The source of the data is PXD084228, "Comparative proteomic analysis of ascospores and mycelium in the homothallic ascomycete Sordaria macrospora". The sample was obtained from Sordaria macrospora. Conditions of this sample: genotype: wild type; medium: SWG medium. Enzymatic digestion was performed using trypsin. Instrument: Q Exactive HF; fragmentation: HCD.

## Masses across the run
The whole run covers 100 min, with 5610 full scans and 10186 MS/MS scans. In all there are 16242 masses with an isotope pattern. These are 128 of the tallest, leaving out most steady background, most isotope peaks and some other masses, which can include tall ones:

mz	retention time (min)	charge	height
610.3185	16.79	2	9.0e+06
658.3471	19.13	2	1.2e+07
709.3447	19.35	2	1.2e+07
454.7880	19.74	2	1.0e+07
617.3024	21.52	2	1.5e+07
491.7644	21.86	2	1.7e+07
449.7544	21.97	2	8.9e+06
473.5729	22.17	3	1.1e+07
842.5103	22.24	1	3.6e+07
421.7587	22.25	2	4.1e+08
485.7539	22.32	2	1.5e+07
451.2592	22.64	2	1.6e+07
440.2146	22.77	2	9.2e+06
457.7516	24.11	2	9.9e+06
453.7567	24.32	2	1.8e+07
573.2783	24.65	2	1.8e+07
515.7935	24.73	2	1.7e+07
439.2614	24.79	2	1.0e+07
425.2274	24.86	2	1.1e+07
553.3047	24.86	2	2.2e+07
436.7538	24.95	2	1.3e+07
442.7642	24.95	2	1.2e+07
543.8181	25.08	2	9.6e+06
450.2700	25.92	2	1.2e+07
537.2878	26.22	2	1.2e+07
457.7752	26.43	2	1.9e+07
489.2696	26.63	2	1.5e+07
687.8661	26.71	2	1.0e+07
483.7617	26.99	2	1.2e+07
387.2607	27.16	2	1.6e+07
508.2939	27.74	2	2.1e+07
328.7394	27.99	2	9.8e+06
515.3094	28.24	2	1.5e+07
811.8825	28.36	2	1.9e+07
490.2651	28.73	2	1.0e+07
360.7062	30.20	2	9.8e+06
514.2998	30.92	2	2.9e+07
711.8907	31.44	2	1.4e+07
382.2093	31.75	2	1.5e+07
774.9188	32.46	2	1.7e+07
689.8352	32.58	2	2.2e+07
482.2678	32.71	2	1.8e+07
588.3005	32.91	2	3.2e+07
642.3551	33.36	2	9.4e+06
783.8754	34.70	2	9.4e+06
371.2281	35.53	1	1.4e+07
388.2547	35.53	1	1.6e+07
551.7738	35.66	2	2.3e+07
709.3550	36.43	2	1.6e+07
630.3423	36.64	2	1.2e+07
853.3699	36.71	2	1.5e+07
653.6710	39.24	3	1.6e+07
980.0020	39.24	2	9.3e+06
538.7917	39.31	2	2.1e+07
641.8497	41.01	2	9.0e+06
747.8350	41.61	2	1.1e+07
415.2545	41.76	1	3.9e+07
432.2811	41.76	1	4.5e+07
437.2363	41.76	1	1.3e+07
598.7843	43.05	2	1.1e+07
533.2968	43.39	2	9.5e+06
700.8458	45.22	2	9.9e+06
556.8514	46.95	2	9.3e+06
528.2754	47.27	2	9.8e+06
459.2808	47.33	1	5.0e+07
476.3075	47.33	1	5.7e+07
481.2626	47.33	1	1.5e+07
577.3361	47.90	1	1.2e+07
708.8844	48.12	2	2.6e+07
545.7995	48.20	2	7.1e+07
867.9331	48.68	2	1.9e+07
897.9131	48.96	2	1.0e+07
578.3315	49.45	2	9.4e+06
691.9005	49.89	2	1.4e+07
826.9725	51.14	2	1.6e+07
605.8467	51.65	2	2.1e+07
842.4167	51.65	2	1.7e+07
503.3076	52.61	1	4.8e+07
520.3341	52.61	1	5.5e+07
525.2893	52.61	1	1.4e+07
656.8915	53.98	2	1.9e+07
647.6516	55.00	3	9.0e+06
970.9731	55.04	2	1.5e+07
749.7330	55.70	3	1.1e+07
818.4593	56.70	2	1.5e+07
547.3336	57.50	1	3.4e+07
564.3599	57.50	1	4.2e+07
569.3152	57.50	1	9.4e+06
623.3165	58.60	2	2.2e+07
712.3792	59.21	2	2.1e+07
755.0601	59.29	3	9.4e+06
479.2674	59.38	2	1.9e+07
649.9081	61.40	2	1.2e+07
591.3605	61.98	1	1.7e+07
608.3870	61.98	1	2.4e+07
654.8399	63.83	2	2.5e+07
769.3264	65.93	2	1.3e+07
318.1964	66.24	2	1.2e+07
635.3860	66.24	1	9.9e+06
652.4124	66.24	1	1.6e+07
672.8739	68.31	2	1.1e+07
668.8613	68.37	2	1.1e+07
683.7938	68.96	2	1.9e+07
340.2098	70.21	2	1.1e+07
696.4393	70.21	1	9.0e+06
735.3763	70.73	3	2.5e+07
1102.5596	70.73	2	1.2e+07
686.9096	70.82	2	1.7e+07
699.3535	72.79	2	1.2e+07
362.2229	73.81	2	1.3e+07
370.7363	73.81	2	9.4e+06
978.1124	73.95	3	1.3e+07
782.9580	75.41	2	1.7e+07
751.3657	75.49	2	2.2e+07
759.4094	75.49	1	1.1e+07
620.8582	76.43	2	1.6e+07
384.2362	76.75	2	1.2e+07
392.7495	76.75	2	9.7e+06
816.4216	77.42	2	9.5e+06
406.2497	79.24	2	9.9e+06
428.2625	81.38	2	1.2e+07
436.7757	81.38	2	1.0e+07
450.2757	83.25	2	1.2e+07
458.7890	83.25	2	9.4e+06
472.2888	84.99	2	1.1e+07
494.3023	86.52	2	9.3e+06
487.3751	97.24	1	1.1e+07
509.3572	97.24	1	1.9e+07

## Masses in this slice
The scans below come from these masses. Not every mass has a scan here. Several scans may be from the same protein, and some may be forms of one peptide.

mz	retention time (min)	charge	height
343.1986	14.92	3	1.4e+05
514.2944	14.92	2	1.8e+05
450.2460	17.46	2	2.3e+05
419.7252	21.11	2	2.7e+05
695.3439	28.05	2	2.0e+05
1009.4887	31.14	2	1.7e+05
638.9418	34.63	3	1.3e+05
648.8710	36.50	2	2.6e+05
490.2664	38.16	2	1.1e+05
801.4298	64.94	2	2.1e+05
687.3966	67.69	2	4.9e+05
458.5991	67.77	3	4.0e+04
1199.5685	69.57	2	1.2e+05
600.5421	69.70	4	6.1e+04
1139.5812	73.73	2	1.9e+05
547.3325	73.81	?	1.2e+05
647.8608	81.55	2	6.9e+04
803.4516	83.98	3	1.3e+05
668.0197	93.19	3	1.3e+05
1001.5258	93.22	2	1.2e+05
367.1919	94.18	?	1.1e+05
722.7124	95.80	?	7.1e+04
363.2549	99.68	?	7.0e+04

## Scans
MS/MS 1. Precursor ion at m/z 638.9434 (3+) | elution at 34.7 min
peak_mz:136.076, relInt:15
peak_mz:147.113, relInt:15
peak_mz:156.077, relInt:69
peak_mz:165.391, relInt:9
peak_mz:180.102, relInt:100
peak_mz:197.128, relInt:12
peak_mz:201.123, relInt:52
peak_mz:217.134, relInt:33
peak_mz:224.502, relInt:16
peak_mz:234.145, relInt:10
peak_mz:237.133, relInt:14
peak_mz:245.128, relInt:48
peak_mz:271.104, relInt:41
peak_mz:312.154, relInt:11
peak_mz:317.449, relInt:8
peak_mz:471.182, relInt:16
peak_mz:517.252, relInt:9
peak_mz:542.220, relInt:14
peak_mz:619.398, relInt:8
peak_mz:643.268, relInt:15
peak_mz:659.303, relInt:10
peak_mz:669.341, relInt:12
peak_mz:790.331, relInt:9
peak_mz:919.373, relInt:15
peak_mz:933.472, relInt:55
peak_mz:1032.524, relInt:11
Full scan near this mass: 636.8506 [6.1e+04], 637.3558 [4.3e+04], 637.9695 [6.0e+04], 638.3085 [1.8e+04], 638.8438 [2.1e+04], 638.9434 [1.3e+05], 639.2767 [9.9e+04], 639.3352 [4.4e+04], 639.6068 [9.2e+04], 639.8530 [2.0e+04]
Sequence: LM[Oxidation]DEEAYKEFTAAEDH
Estimated probability: 90%
Protein: Glycine cleavage system H protein (SMACR_07976, A0A8S8ZPK6)
Fragment matches: 156.077 = y1, 271.104 = y2, 471.182 = y4, 542.220 = y5, 643.268 = y6, 790.331 = y7, 919.373 = y8, 197.128 = b2-64, 312.154 = b3-64, 136.076 = Y immonium

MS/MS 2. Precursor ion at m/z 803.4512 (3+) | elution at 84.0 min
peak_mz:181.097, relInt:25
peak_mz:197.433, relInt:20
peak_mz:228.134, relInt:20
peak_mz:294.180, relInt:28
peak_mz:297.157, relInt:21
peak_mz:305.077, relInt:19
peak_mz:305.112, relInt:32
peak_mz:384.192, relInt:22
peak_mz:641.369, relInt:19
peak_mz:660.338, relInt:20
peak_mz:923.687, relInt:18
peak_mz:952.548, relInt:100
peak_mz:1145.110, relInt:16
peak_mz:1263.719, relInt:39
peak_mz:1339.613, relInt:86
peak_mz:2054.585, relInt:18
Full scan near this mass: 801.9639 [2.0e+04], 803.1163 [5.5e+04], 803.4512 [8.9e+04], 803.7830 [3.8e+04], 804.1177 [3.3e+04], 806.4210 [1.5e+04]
Sequence: GSLNLPAQSLYPTLPTIYAIFK as its M+1 isotope
Estimated probability: 60%
Competing matches: something unlisted, probability 40%
Protein: Rhodanese domain-containing protein (SMACR_06896, A0A8S8ZRY5), if the peptide is right
Fragment matches: 294.180 = y2, 641.369 = y5, 952.548 = y8, 1263.719 = y11, 297.157 = PAQ internal, 660.338 = PAQSLY internal

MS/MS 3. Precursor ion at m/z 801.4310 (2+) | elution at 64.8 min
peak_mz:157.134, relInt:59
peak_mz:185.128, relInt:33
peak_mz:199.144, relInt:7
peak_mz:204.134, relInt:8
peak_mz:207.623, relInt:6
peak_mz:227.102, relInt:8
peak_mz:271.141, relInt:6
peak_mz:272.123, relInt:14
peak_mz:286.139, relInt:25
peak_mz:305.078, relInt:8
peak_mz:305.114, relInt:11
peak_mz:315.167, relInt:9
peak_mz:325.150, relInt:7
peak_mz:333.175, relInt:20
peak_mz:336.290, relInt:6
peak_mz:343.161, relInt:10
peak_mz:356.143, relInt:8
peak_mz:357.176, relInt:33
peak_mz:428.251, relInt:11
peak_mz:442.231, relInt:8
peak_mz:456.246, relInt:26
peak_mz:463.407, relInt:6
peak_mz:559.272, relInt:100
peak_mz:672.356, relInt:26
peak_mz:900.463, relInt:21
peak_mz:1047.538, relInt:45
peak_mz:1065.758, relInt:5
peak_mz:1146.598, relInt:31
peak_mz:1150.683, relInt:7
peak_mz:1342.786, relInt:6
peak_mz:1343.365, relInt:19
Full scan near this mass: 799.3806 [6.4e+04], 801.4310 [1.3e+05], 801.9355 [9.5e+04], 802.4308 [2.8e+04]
Sequence: ALGDVVFVELPEEGK
Estimated probability: 99%
Protein: Glycine cleavage system H protein (SMACR_07976, A0A8S8ZPK6)
Fragment matches: 204.134 = y2, 333.175 = y3, 559.272 = y5, 672.356 = y6, 900.463 = y8, 1047.538 = y9, 1146.598 = y10, 185.128 = b2, 357.176 = b4, 456.246 = b5, 315.167 = y3-18, 442.231 = y8-17^2+, 157.134 = a2, 428.251 = a5, 199.144 = VV internal, 227.102 = PE internal, 272.123 = GDV internal, 286.139 = LGD internal, 356.143 = PEE internal

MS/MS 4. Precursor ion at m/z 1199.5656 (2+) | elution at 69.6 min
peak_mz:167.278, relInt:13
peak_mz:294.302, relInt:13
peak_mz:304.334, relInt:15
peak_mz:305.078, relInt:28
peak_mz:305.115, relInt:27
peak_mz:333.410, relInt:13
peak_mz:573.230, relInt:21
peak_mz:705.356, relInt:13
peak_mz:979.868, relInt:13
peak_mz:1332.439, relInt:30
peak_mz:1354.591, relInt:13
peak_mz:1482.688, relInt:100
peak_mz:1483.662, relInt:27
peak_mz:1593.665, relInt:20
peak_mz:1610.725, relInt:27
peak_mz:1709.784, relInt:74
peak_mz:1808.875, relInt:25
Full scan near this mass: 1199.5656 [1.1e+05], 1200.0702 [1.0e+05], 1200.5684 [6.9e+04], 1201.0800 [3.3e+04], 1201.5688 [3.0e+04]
Sequence: ANAGEFVVQGADC[Carbamidomethyl]VQFWTGSVR
Estimated probability: 60%
Competing matches: something unlisted, probability 40%
Protein: Uncharacterized protein (SMACR_05066, A0A8S8ZZA4), if the peptide is right
Fragment matches: 705.356 = y6, 1354.591 = y11, 1482.688 = y13, 1610.725 = y14, 1709.784 = y15, 1808.875 = y16, 573.230 = b6-17

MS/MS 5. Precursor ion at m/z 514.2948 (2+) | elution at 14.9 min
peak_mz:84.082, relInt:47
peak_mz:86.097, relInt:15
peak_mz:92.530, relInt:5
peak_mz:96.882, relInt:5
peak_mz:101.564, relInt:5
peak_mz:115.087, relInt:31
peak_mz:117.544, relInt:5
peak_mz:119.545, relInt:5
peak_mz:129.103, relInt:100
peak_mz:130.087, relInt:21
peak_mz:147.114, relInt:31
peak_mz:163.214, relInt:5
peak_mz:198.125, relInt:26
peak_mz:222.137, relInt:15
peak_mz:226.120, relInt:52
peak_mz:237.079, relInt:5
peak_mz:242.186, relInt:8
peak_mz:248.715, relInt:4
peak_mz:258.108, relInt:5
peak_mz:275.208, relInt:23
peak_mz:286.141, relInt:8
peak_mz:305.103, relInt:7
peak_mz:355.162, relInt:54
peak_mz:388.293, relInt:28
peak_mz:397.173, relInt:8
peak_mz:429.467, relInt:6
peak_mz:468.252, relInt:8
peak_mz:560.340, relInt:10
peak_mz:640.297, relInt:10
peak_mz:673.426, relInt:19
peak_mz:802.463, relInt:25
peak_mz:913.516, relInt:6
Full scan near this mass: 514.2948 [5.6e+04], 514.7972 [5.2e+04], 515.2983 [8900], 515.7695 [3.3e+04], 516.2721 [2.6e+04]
Sequence: PQEIGDIKK
Estimated probability: 99%
Protein: 60S ribosomal protein L38 (SMACR_03089, A0A8S8ZGZ8)
Fragment matches: 147.114 = y1, 275.208 = y2, 388.293 = y3, 560.340 = y5, 673.426 = y6, 802.463 = y7, 226.120 = b2, 355.162 = b3, 468.252 = b4, 640.297 = b6, 129.103 = y1-18, 130.087 = y1-17, 913.516 = y8-17, 198.125 = a2, 242.186 = IK internal, 258.108 = QE internal, 286.141 = IGD internal, 84.082 = K-17 immonium, 86.097 = L/I immonium

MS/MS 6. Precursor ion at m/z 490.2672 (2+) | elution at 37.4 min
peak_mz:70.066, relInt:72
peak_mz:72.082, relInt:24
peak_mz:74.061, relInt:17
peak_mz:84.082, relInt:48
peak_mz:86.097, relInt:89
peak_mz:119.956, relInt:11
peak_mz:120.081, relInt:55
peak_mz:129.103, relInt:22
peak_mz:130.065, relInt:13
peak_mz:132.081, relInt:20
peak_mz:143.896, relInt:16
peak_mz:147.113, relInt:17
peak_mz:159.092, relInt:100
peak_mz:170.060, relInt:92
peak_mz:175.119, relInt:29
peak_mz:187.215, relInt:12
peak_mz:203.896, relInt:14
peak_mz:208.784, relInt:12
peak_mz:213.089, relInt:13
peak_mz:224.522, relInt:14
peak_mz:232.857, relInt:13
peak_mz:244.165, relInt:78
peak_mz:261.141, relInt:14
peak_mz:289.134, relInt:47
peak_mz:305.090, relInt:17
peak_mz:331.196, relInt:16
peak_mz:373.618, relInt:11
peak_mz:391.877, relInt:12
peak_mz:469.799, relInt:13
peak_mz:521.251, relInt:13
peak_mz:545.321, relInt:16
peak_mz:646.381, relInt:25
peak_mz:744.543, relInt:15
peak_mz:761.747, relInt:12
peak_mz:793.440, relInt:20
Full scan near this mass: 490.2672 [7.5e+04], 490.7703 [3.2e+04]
Sequence: WFTTLSPK
Estimated probability: 99%
Protein: AP complex subunit sigma (SMACR_06512, A0A8S8ZDQ3)
Fragment matches: 147.113 = y1, 244.165 = y2, 331.196 = y3, 545.321 = y5, 646.381 = y6, 793.440 = y7, 129.103 = y1-18, 70.066 = P immonium, 74.061 = T immonium, 84.082 = K-17 immonium, 86.097 = L/I immonium, 120.081 = F immonium, 159.092 = W immonium

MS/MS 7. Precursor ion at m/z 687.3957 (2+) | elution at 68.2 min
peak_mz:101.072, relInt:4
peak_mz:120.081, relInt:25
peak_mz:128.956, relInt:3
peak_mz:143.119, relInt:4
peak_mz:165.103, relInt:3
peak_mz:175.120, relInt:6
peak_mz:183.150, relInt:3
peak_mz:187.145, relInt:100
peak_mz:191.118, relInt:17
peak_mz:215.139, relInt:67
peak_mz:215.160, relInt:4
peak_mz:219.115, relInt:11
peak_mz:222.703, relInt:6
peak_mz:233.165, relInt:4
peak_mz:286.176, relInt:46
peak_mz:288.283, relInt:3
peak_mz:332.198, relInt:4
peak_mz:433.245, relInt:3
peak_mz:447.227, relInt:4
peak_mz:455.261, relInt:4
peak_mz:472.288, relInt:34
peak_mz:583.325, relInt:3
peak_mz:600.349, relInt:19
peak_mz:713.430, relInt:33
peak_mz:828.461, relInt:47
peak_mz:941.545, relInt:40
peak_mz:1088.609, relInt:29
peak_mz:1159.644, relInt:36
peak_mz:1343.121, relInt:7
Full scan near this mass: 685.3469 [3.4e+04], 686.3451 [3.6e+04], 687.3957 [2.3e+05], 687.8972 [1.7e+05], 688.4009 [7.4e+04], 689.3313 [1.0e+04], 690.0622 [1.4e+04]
Sequence: TLAFLDIQPLSR
Estimated probability: 99%
Protein: Adenosine 5'-monophosphoramidase HNT1 (SMACR_05912, A0A8S9A0D2)
Fragment matches: 175.120 = y1, 472.288 = y4, 600.349 = y5, 713.430 = y6, 828.461 = y7, 941.545 = y8, 1088.609 = y9, 1159.644 = y10, 215.139 = b2, 286.176 = b3, 433.245 = b4, 455.261 = y4-17, 583.325 = y5-17, 187.145 = a2, 191.118 = AF-28 internal, 219.115 = AF internal, 332.198 = LAF internal, 447.227 = AFLD internal, 101.072 = Q immonium, 120.081 = F immonium

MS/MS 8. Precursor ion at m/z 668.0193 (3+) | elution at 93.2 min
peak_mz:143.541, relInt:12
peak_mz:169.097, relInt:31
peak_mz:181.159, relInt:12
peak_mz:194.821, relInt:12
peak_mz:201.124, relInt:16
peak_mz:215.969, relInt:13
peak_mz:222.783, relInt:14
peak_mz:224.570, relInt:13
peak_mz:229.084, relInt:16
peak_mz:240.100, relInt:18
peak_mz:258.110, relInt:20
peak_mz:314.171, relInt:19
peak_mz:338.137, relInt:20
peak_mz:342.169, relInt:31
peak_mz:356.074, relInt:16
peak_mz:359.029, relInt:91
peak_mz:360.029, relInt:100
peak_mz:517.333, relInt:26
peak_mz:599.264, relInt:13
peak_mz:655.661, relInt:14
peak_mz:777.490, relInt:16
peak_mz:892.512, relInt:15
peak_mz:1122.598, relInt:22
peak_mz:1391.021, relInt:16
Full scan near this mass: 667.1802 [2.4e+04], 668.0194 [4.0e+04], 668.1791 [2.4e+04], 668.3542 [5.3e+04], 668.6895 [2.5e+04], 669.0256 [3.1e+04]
Sequence: [Acetyl]-ADIQEPAITEDFLSAVLK
Estimated probability: 90%
Protein: BolA-like protein (SMACR_06412, A0A8S8ZDF5)
Fragment matches: 517.333 = y5, 777.490 = y7, 892.512 = y8, 1122.598 = y10, 229.084 = b2, 342.169 = b3, 599.264 = b5, 314.171 = a3

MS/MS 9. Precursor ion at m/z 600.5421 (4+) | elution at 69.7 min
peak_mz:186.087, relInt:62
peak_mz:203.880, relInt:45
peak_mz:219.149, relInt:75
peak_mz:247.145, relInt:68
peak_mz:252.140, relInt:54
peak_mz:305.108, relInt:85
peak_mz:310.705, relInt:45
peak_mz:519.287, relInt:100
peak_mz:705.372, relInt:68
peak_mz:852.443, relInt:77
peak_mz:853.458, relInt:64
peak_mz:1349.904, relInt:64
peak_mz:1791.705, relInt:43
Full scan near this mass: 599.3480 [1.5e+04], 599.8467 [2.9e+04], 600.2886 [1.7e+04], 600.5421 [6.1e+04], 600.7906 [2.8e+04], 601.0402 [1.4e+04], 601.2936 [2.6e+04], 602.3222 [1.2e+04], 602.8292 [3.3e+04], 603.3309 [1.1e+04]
Sequence: ANAGEFVVQGADC[Carbamidomethyl]VQFWTGSVR as its M+1 isotope
Estimated probability: 60%
Competing matches: something unlisted, probability 40%
Protein: Uncharacterized protein (SMACR_05066, A0A8S8ZZA4), if the peptide is right
Fragment matches: 519.287 = y5, 705.372 = y6, 852.443 = y7, 186.087 = b2

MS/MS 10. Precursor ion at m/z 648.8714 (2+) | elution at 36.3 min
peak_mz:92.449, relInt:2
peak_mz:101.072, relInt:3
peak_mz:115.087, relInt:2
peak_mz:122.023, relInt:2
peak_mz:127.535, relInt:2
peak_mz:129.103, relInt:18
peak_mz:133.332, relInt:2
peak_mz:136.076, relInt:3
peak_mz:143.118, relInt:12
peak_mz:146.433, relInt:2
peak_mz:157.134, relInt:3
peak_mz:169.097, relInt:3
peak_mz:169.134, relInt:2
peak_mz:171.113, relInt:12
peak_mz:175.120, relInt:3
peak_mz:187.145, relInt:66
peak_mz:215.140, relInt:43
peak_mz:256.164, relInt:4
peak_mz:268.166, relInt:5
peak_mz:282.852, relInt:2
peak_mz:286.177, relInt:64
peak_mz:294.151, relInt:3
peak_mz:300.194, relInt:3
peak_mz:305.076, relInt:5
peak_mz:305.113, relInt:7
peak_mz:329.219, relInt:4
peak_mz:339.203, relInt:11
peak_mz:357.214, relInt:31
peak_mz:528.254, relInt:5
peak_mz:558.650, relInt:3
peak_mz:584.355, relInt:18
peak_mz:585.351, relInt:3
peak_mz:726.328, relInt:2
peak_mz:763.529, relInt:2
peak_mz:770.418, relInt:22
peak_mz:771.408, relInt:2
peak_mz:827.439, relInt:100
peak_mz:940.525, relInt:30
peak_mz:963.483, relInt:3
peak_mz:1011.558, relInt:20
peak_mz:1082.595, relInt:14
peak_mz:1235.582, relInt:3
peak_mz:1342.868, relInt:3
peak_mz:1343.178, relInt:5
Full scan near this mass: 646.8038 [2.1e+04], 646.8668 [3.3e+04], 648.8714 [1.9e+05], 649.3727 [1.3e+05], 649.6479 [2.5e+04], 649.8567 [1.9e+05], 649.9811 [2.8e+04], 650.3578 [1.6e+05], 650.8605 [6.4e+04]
Sequence: TLAAIGGEGARPAL
Estimated probability: 99%
Protein: Uncharacterized protein (SMACR_01870, A0A8S8ZYP9)
Fragment matches: 300.194 = y3, 584.355 = y6, 827.439 = y9, 940.525 = y10, 1011.558 = y11, 1082.595 = y12, 215.140 = b2, 286.177 = b3, 357.214 = b4, 770.418 = b9, 268.166 = b3-18, 339.203 = b4-18, 187.145 = a2, 329.219 = a4, 143.118 = IG-28 internal, 169.097 = PA internal, 171.113 = IG internal, 256.164 = LAA internal

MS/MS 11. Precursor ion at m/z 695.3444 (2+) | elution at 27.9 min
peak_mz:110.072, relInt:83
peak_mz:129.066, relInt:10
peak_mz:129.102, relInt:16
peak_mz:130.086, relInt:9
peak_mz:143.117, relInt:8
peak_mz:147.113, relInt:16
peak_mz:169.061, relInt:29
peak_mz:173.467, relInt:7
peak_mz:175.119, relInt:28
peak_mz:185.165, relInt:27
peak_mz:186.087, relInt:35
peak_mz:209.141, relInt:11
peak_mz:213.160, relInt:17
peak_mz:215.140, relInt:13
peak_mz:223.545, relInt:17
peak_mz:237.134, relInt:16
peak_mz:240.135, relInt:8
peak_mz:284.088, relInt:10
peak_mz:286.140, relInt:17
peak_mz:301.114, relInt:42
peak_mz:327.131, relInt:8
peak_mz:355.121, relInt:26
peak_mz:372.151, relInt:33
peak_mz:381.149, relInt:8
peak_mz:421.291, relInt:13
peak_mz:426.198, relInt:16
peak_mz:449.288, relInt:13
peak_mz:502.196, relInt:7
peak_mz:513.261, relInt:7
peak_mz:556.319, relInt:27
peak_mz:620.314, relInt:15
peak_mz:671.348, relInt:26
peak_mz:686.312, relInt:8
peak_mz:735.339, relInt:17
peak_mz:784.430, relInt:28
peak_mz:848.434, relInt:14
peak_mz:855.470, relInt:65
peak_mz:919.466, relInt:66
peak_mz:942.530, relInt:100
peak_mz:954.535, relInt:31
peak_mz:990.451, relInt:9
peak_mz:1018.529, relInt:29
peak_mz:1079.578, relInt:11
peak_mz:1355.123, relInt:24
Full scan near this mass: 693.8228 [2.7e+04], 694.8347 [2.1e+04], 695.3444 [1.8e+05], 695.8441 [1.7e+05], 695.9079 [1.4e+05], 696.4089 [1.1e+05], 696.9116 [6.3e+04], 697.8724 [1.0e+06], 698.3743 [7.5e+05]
Sequence: GQDAVALDAM[Oxidation]NIR
Estimated probability: 99%
Protein: Small nuclear ribonucleoprotein Sm D1 (SMACR_00442, A0A8S8ZUI7)
Fragment matches: 175.119 = y1, 620.314 = y5, 735.339 = y6, 848.434 = y7, 919.466 = y8, 1018.529 = y9, 186.087 = b2, 301.114 = b3, 372.151 = b4, 556.319 = y5-64, 671.348 = y6-64, 784.430 = y7-64, 855.470 = y8-64, 954.535 = y9-64, 169.061 = b2-17, 284.088 = b3-17, 355.121 = b4-17, 286.140 = DAV internal

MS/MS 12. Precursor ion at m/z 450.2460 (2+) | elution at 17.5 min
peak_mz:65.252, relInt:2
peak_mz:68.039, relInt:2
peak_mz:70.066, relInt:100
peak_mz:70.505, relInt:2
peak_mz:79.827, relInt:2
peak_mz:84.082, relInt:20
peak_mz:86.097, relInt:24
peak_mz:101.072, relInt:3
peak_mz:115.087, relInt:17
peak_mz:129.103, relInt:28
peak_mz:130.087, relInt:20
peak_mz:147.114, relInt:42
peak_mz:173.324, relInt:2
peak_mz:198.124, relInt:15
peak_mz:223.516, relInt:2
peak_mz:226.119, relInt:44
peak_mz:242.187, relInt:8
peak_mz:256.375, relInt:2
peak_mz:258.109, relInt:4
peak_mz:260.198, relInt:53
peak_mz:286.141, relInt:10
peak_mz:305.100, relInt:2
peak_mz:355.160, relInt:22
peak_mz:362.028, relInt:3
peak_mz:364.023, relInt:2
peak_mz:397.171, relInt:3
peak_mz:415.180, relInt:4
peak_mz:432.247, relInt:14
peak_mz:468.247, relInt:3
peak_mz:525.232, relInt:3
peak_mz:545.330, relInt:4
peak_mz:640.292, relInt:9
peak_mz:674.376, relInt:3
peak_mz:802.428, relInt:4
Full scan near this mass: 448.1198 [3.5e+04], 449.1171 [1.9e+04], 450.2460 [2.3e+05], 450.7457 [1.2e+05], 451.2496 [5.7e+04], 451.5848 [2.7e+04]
Relative to scan 5, the neutral mass is about 128.10 Da lighter. Shared peaks include scan 5's b2, b3, b4, b6 and y1. Moved by the same mass: scan 5's y3 to 260.198 (y2 here), y5 to 432.247 (y4 here), y6 to 545.330 (y5 here), y7 to 674.376 (y6 here).
Sequence: PQEIGDIK
Estimated probability: 99%
Protein: 60S ribosomal protein L38 (SMACR_03089, A0A8S8ZGZ8)
Fragment matches: 147.114 = y1, 260.198 = y2, 432.247 = y4, 545.330 = y5, 674.376 = y6, 802.428 = y7, 226.119 = b2, 355.160 = b3, 468.247 = b4, 640.292 = b6, 129.103 = y1-18, 130.087 = y1-17, 242.187 = y2-18, 198.124 = a2, 258.109 = QE internal, 286.141 = IGD internal, 70.066 = P immonium, 84.082 = K-17 immonium, 86.097 = L/I immonium, 101.072 = Q immonium

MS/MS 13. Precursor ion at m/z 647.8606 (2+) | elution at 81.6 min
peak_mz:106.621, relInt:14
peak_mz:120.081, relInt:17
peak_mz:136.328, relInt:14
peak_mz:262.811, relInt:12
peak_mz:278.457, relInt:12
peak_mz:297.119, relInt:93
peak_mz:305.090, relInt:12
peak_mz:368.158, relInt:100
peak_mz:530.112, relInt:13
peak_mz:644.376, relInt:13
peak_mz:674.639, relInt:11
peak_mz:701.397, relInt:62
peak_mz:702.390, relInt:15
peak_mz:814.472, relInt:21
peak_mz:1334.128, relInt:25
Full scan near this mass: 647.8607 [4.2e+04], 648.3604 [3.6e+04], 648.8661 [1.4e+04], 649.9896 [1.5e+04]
Sequence: [Gln->pyro-Glu]-QANALIGLLENR
Estimated probability: 90%
Protein: Uncharacterized protein (SMACR_07564, A0A8S9A1D3)
Fragment matches: 644.376 = y5, 701.397 = y6, 297.119 = b3, 368.158 = b4

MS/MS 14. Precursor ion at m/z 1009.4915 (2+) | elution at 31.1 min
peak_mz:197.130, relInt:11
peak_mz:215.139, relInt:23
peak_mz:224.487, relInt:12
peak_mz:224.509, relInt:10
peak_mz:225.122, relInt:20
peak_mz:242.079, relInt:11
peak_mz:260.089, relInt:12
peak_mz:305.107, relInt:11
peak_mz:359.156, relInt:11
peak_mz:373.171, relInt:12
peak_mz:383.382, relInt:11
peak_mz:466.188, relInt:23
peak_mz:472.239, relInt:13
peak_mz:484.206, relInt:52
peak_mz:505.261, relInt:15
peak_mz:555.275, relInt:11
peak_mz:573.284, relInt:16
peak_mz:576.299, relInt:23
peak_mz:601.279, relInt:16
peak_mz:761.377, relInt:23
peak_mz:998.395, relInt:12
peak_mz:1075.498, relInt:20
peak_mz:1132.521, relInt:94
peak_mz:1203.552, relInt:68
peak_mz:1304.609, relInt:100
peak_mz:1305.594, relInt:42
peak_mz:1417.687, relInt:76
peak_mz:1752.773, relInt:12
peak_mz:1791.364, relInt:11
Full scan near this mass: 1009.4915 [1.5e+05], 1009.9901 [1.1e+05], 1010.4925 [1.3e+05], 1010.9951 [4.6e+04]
Sequence: ELGSDVLTAGGEQGQAGTAEK
Estimated probability: 90%
Protein: Uncharacterized protein (SMACR_01870, A0A8S8ZYP9)
Fragment matches: 505.261 = y5, 576.299 = y6, 761.377 = y8, 1075.498 = y11, 1132.521 = y12, 1203.552 = y13, 1304.609 = y14, 1417.687 = y15, 601.279 = b6, 225.122 = b2-18, 484.206 = b5-18, 215.139 = a2, 573.284 = a6, 260.089 = GSD internal, 359.156 = GSDV internal, 373.171 = LGSD internal

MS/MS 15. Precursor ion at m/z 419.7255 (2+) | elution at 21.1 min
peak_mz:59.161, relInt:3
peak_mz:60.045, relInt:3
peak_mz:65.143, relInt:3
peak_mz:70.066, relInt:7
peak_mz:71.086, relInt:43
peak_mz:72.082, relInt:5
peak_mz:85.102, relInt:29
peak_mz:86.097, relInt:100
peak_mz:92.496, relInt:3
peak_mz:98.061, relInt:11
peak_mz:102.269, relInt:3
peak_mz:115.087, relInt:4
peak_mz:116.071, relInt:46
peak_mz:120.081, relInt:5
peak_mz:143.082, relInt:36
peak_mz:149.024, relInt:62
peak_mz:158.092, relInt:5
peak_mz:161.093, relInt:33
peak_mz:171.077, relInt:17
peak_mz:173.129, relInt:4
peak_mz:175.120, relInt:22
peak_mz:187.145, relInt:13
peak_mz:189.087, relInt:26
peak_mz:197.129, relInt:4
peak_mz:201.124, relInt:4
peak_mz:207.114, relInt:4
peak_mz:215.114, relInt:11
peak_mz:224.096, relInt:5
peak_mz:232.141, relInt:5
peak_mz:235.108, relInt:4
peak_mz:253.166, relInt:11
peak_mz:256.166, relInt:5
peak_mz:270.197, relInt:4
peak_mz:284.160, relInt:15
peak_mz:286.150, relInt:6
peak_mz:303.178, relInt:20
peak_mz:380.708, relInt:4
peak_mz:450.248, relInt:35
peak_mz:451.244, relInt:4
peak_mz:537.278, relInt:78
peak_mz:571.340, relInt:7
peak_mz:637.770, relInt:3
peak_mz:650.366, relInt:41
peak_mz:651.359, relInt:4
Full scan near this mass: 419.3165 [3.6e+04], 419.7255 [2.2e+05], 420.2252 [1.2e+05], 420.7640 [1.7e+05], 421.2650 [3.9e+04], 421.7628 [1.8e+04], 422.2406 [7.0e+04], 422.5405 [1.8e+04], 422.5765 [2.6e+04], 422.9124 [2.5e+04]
Sequence: STLSFAGR
Estimated probability: 99%
Protein: Uncharacterized protein (SMACR_01870, A0A8S8ZYP9)
Fragment matches: 175.120 = y1, 232.141 = y2, 303.178 = y3, 450.248 = y4, 537.278 = y5, 650.366 = y6, 189.087 = b2, 158.092 = y1-17, 215.114 = y2-17, 286.150 = y3-17, 171.077 = b2-18, 284.160 = b3-18, 60.045 = a1, 161.093 = a2, 173.129 = LS-28 internal, 201.124 = LS internal, 207.114 = SF-28 internal, 235.108 = SF internal, 86.097 = L/I immonium, 120.081 = F immonium

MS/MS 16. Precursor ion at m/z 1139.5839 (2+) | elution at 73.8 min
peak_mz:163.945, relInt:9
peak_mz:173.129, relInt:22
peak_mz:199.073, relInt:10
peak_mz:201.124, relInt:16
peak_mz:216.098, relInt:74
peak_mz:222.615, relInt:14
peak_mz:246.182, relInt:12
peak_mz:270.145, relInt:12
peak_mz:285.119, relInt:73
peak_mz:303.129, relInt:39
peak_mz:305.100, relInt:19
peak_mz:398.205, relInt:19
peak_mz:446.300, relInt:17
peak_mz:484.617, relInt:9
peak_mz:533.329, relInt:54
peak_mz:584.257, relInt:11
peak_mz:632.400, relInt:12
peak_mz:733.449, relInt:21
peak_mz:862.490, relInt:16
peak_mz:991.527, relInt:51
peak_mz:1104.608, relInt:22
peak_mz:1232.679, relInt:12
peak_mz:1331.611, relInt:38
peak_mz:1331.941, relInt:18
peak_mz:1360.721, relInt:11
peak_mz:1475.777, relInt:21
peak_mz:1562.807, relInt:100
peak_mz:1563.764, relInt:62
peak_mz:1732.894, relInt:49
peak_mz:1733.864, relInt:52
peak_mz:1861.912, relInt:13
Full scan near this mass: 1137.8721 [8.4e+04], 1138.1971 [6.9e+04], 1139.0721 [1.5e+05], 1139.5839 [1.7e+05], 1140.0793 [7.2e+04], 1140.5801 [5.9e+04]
Sequence: SQSLEGLSDQQIEETVSSLVK as its M+1 isotope
Estimated probability: 99%
Protein: Ribosomal protein/NADH dehydrogenase domain-containing protein (SMACR_02885, A0A8S8ZLF0)
Fragment matches: 246.182 = y2, 446.300 = y4, 533.329 = y5, 632.400 = y6, 733.449 = y7, 862.490 = y8, 991.527 = y9, 1104.608 = y10, 1232.679 = y11, 1360.721 = y12, 1475.777 = y13, 1562.807 = y14, 1732.894 = y16, 1861.912 = y17, 216.098 = b2, 303.129 = b3, 199.073 = b2-17, 285.119 = b3-18, 398.205 = b4-18, 584.257 = b6-18, 173.129 = SL-28 internal, 201.124 = SL internal

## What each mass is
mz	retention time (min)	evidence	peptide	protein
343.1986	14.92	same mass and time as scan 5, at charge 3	PQEIGDIKK	60S ribosomal protein L38 (A0A8S8ZGZ8)
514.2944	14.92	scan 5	PQEIGDIKK	60S ribosomal protein L38 (A0A8S8ZGZ8)
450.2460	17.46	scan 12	PQEIGDIK	60S ribosomal protein L38 (A0A8S8ZGZ8)
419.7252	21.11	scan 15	STLSFAGR	Uncharacterized protein (A0A8S8ZYP9)
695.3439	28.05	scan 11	GQDAVALDAM[Oxidation]NIR	Small nuclear ribonucleoprotein Sm D1 (A0A8S8ZUI7)
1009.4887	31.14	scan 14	ELGSDVLTAGGEQGQAGTAEK	Uncharacterized protein (A0A8S8ZYP9)
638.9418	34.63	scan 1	LM[Oxidation]DEEAYKEFTAAEDH	Glycine cleavage system H protein (A0A8S8ZPK6)
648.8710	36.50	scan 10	TLAAIGGEGARPAL	Uncharacterized protein (A0A8S8ZYP9)
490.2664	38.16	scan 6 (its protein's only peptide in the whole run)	WFTTLSPK	AP complex subunit sigma (A0A8S8ZDQ3) (rests on one peptide)
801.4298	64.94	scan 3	ALGDVVFVELPEEGK	Glycine cleavage system H protein (A0A8S8ZPK6)
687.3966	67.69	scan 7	TLAFLDIQPLSR	Adenosine 5'-monophosphoramidase HNT1 (A0A8S9A0D2)
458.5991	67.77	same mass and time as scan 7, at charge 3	TLAFLDIQPLSR	Adenosine 5'-monophosphoramidase HNT1 (A0A8S9A0D2)
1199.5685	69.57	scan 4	ANAGEFVVQGADC[Carbamidomethyl]VQFWTGSVR (uncertain)	Uncharacterized protein (A0A8S8ZZA4), if the peptide is right
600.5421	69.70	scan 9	ANAGEFVVQGADC[Carbamidomethyl]VQFWTGSVR as its M+1 isotope (uncertain)	Uncharacterized protein (A0A8S8ZZA4), if the peptide is right
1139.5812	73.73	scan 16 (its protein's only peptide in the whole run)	SQSLEGLSDQQIEETVSSLVK as its M+1 isotope	Ribosomal protein/NADH dehydrogenase domain-containing protein (A0A8S8ZLF0) (rests on one peptide)
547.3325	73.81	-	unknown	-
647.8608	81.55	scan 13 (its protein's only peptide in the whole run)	[Gln->pyro-Glu]-QANALIGLLENR	Uncharacterized protein (A0A8S9A1D3) (rests on one peptide)
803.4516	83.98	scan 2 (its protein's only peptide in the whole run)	GSLNLPAQSLYPTLPTIYAIFK as its M+1 isotope (uncertain)	Rhodanese domain-containing protein (A0A8S8ZRY5), if the peptide is right (rests on one peptide)
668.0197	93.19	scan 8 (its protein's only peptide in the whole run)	[Acetyl]-ADIQEPAITEDFLSAVLK	BolA-like protein (A0A8S8ZDF5) (rests on one peptide)
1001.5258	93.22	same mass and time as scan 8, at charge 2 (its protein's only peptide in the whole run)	[Acetyl]-ADIQEPAITEDFLSAVLK	BolA-like protein (A0A8S8ZDF5) (rests on one peptide)
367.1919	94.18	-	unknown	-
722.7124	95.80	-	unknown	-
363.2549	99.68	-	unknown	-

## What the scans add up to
- Scans 1 and 3: 2 peptides of Glycine cleavage system H protein (SMACR_07976, A0A8S8ZPK6). These scans cover residues 68-82 and 154-169 of its 169 residues.
- Scans 5 and 12: 2 peptides of 60S ribosomal protein L38 (SMACR_03089, A0A8S8ZGZ8). These scans cover residues 2-10 of its 80 residues.
- Scans 10, 14 and 15: 3 peptides of Uncharacterized protein (SMACR_01870, A0A8S8ZYP9). These scans cover residues 23-30 and 67-101 of its 101 residues.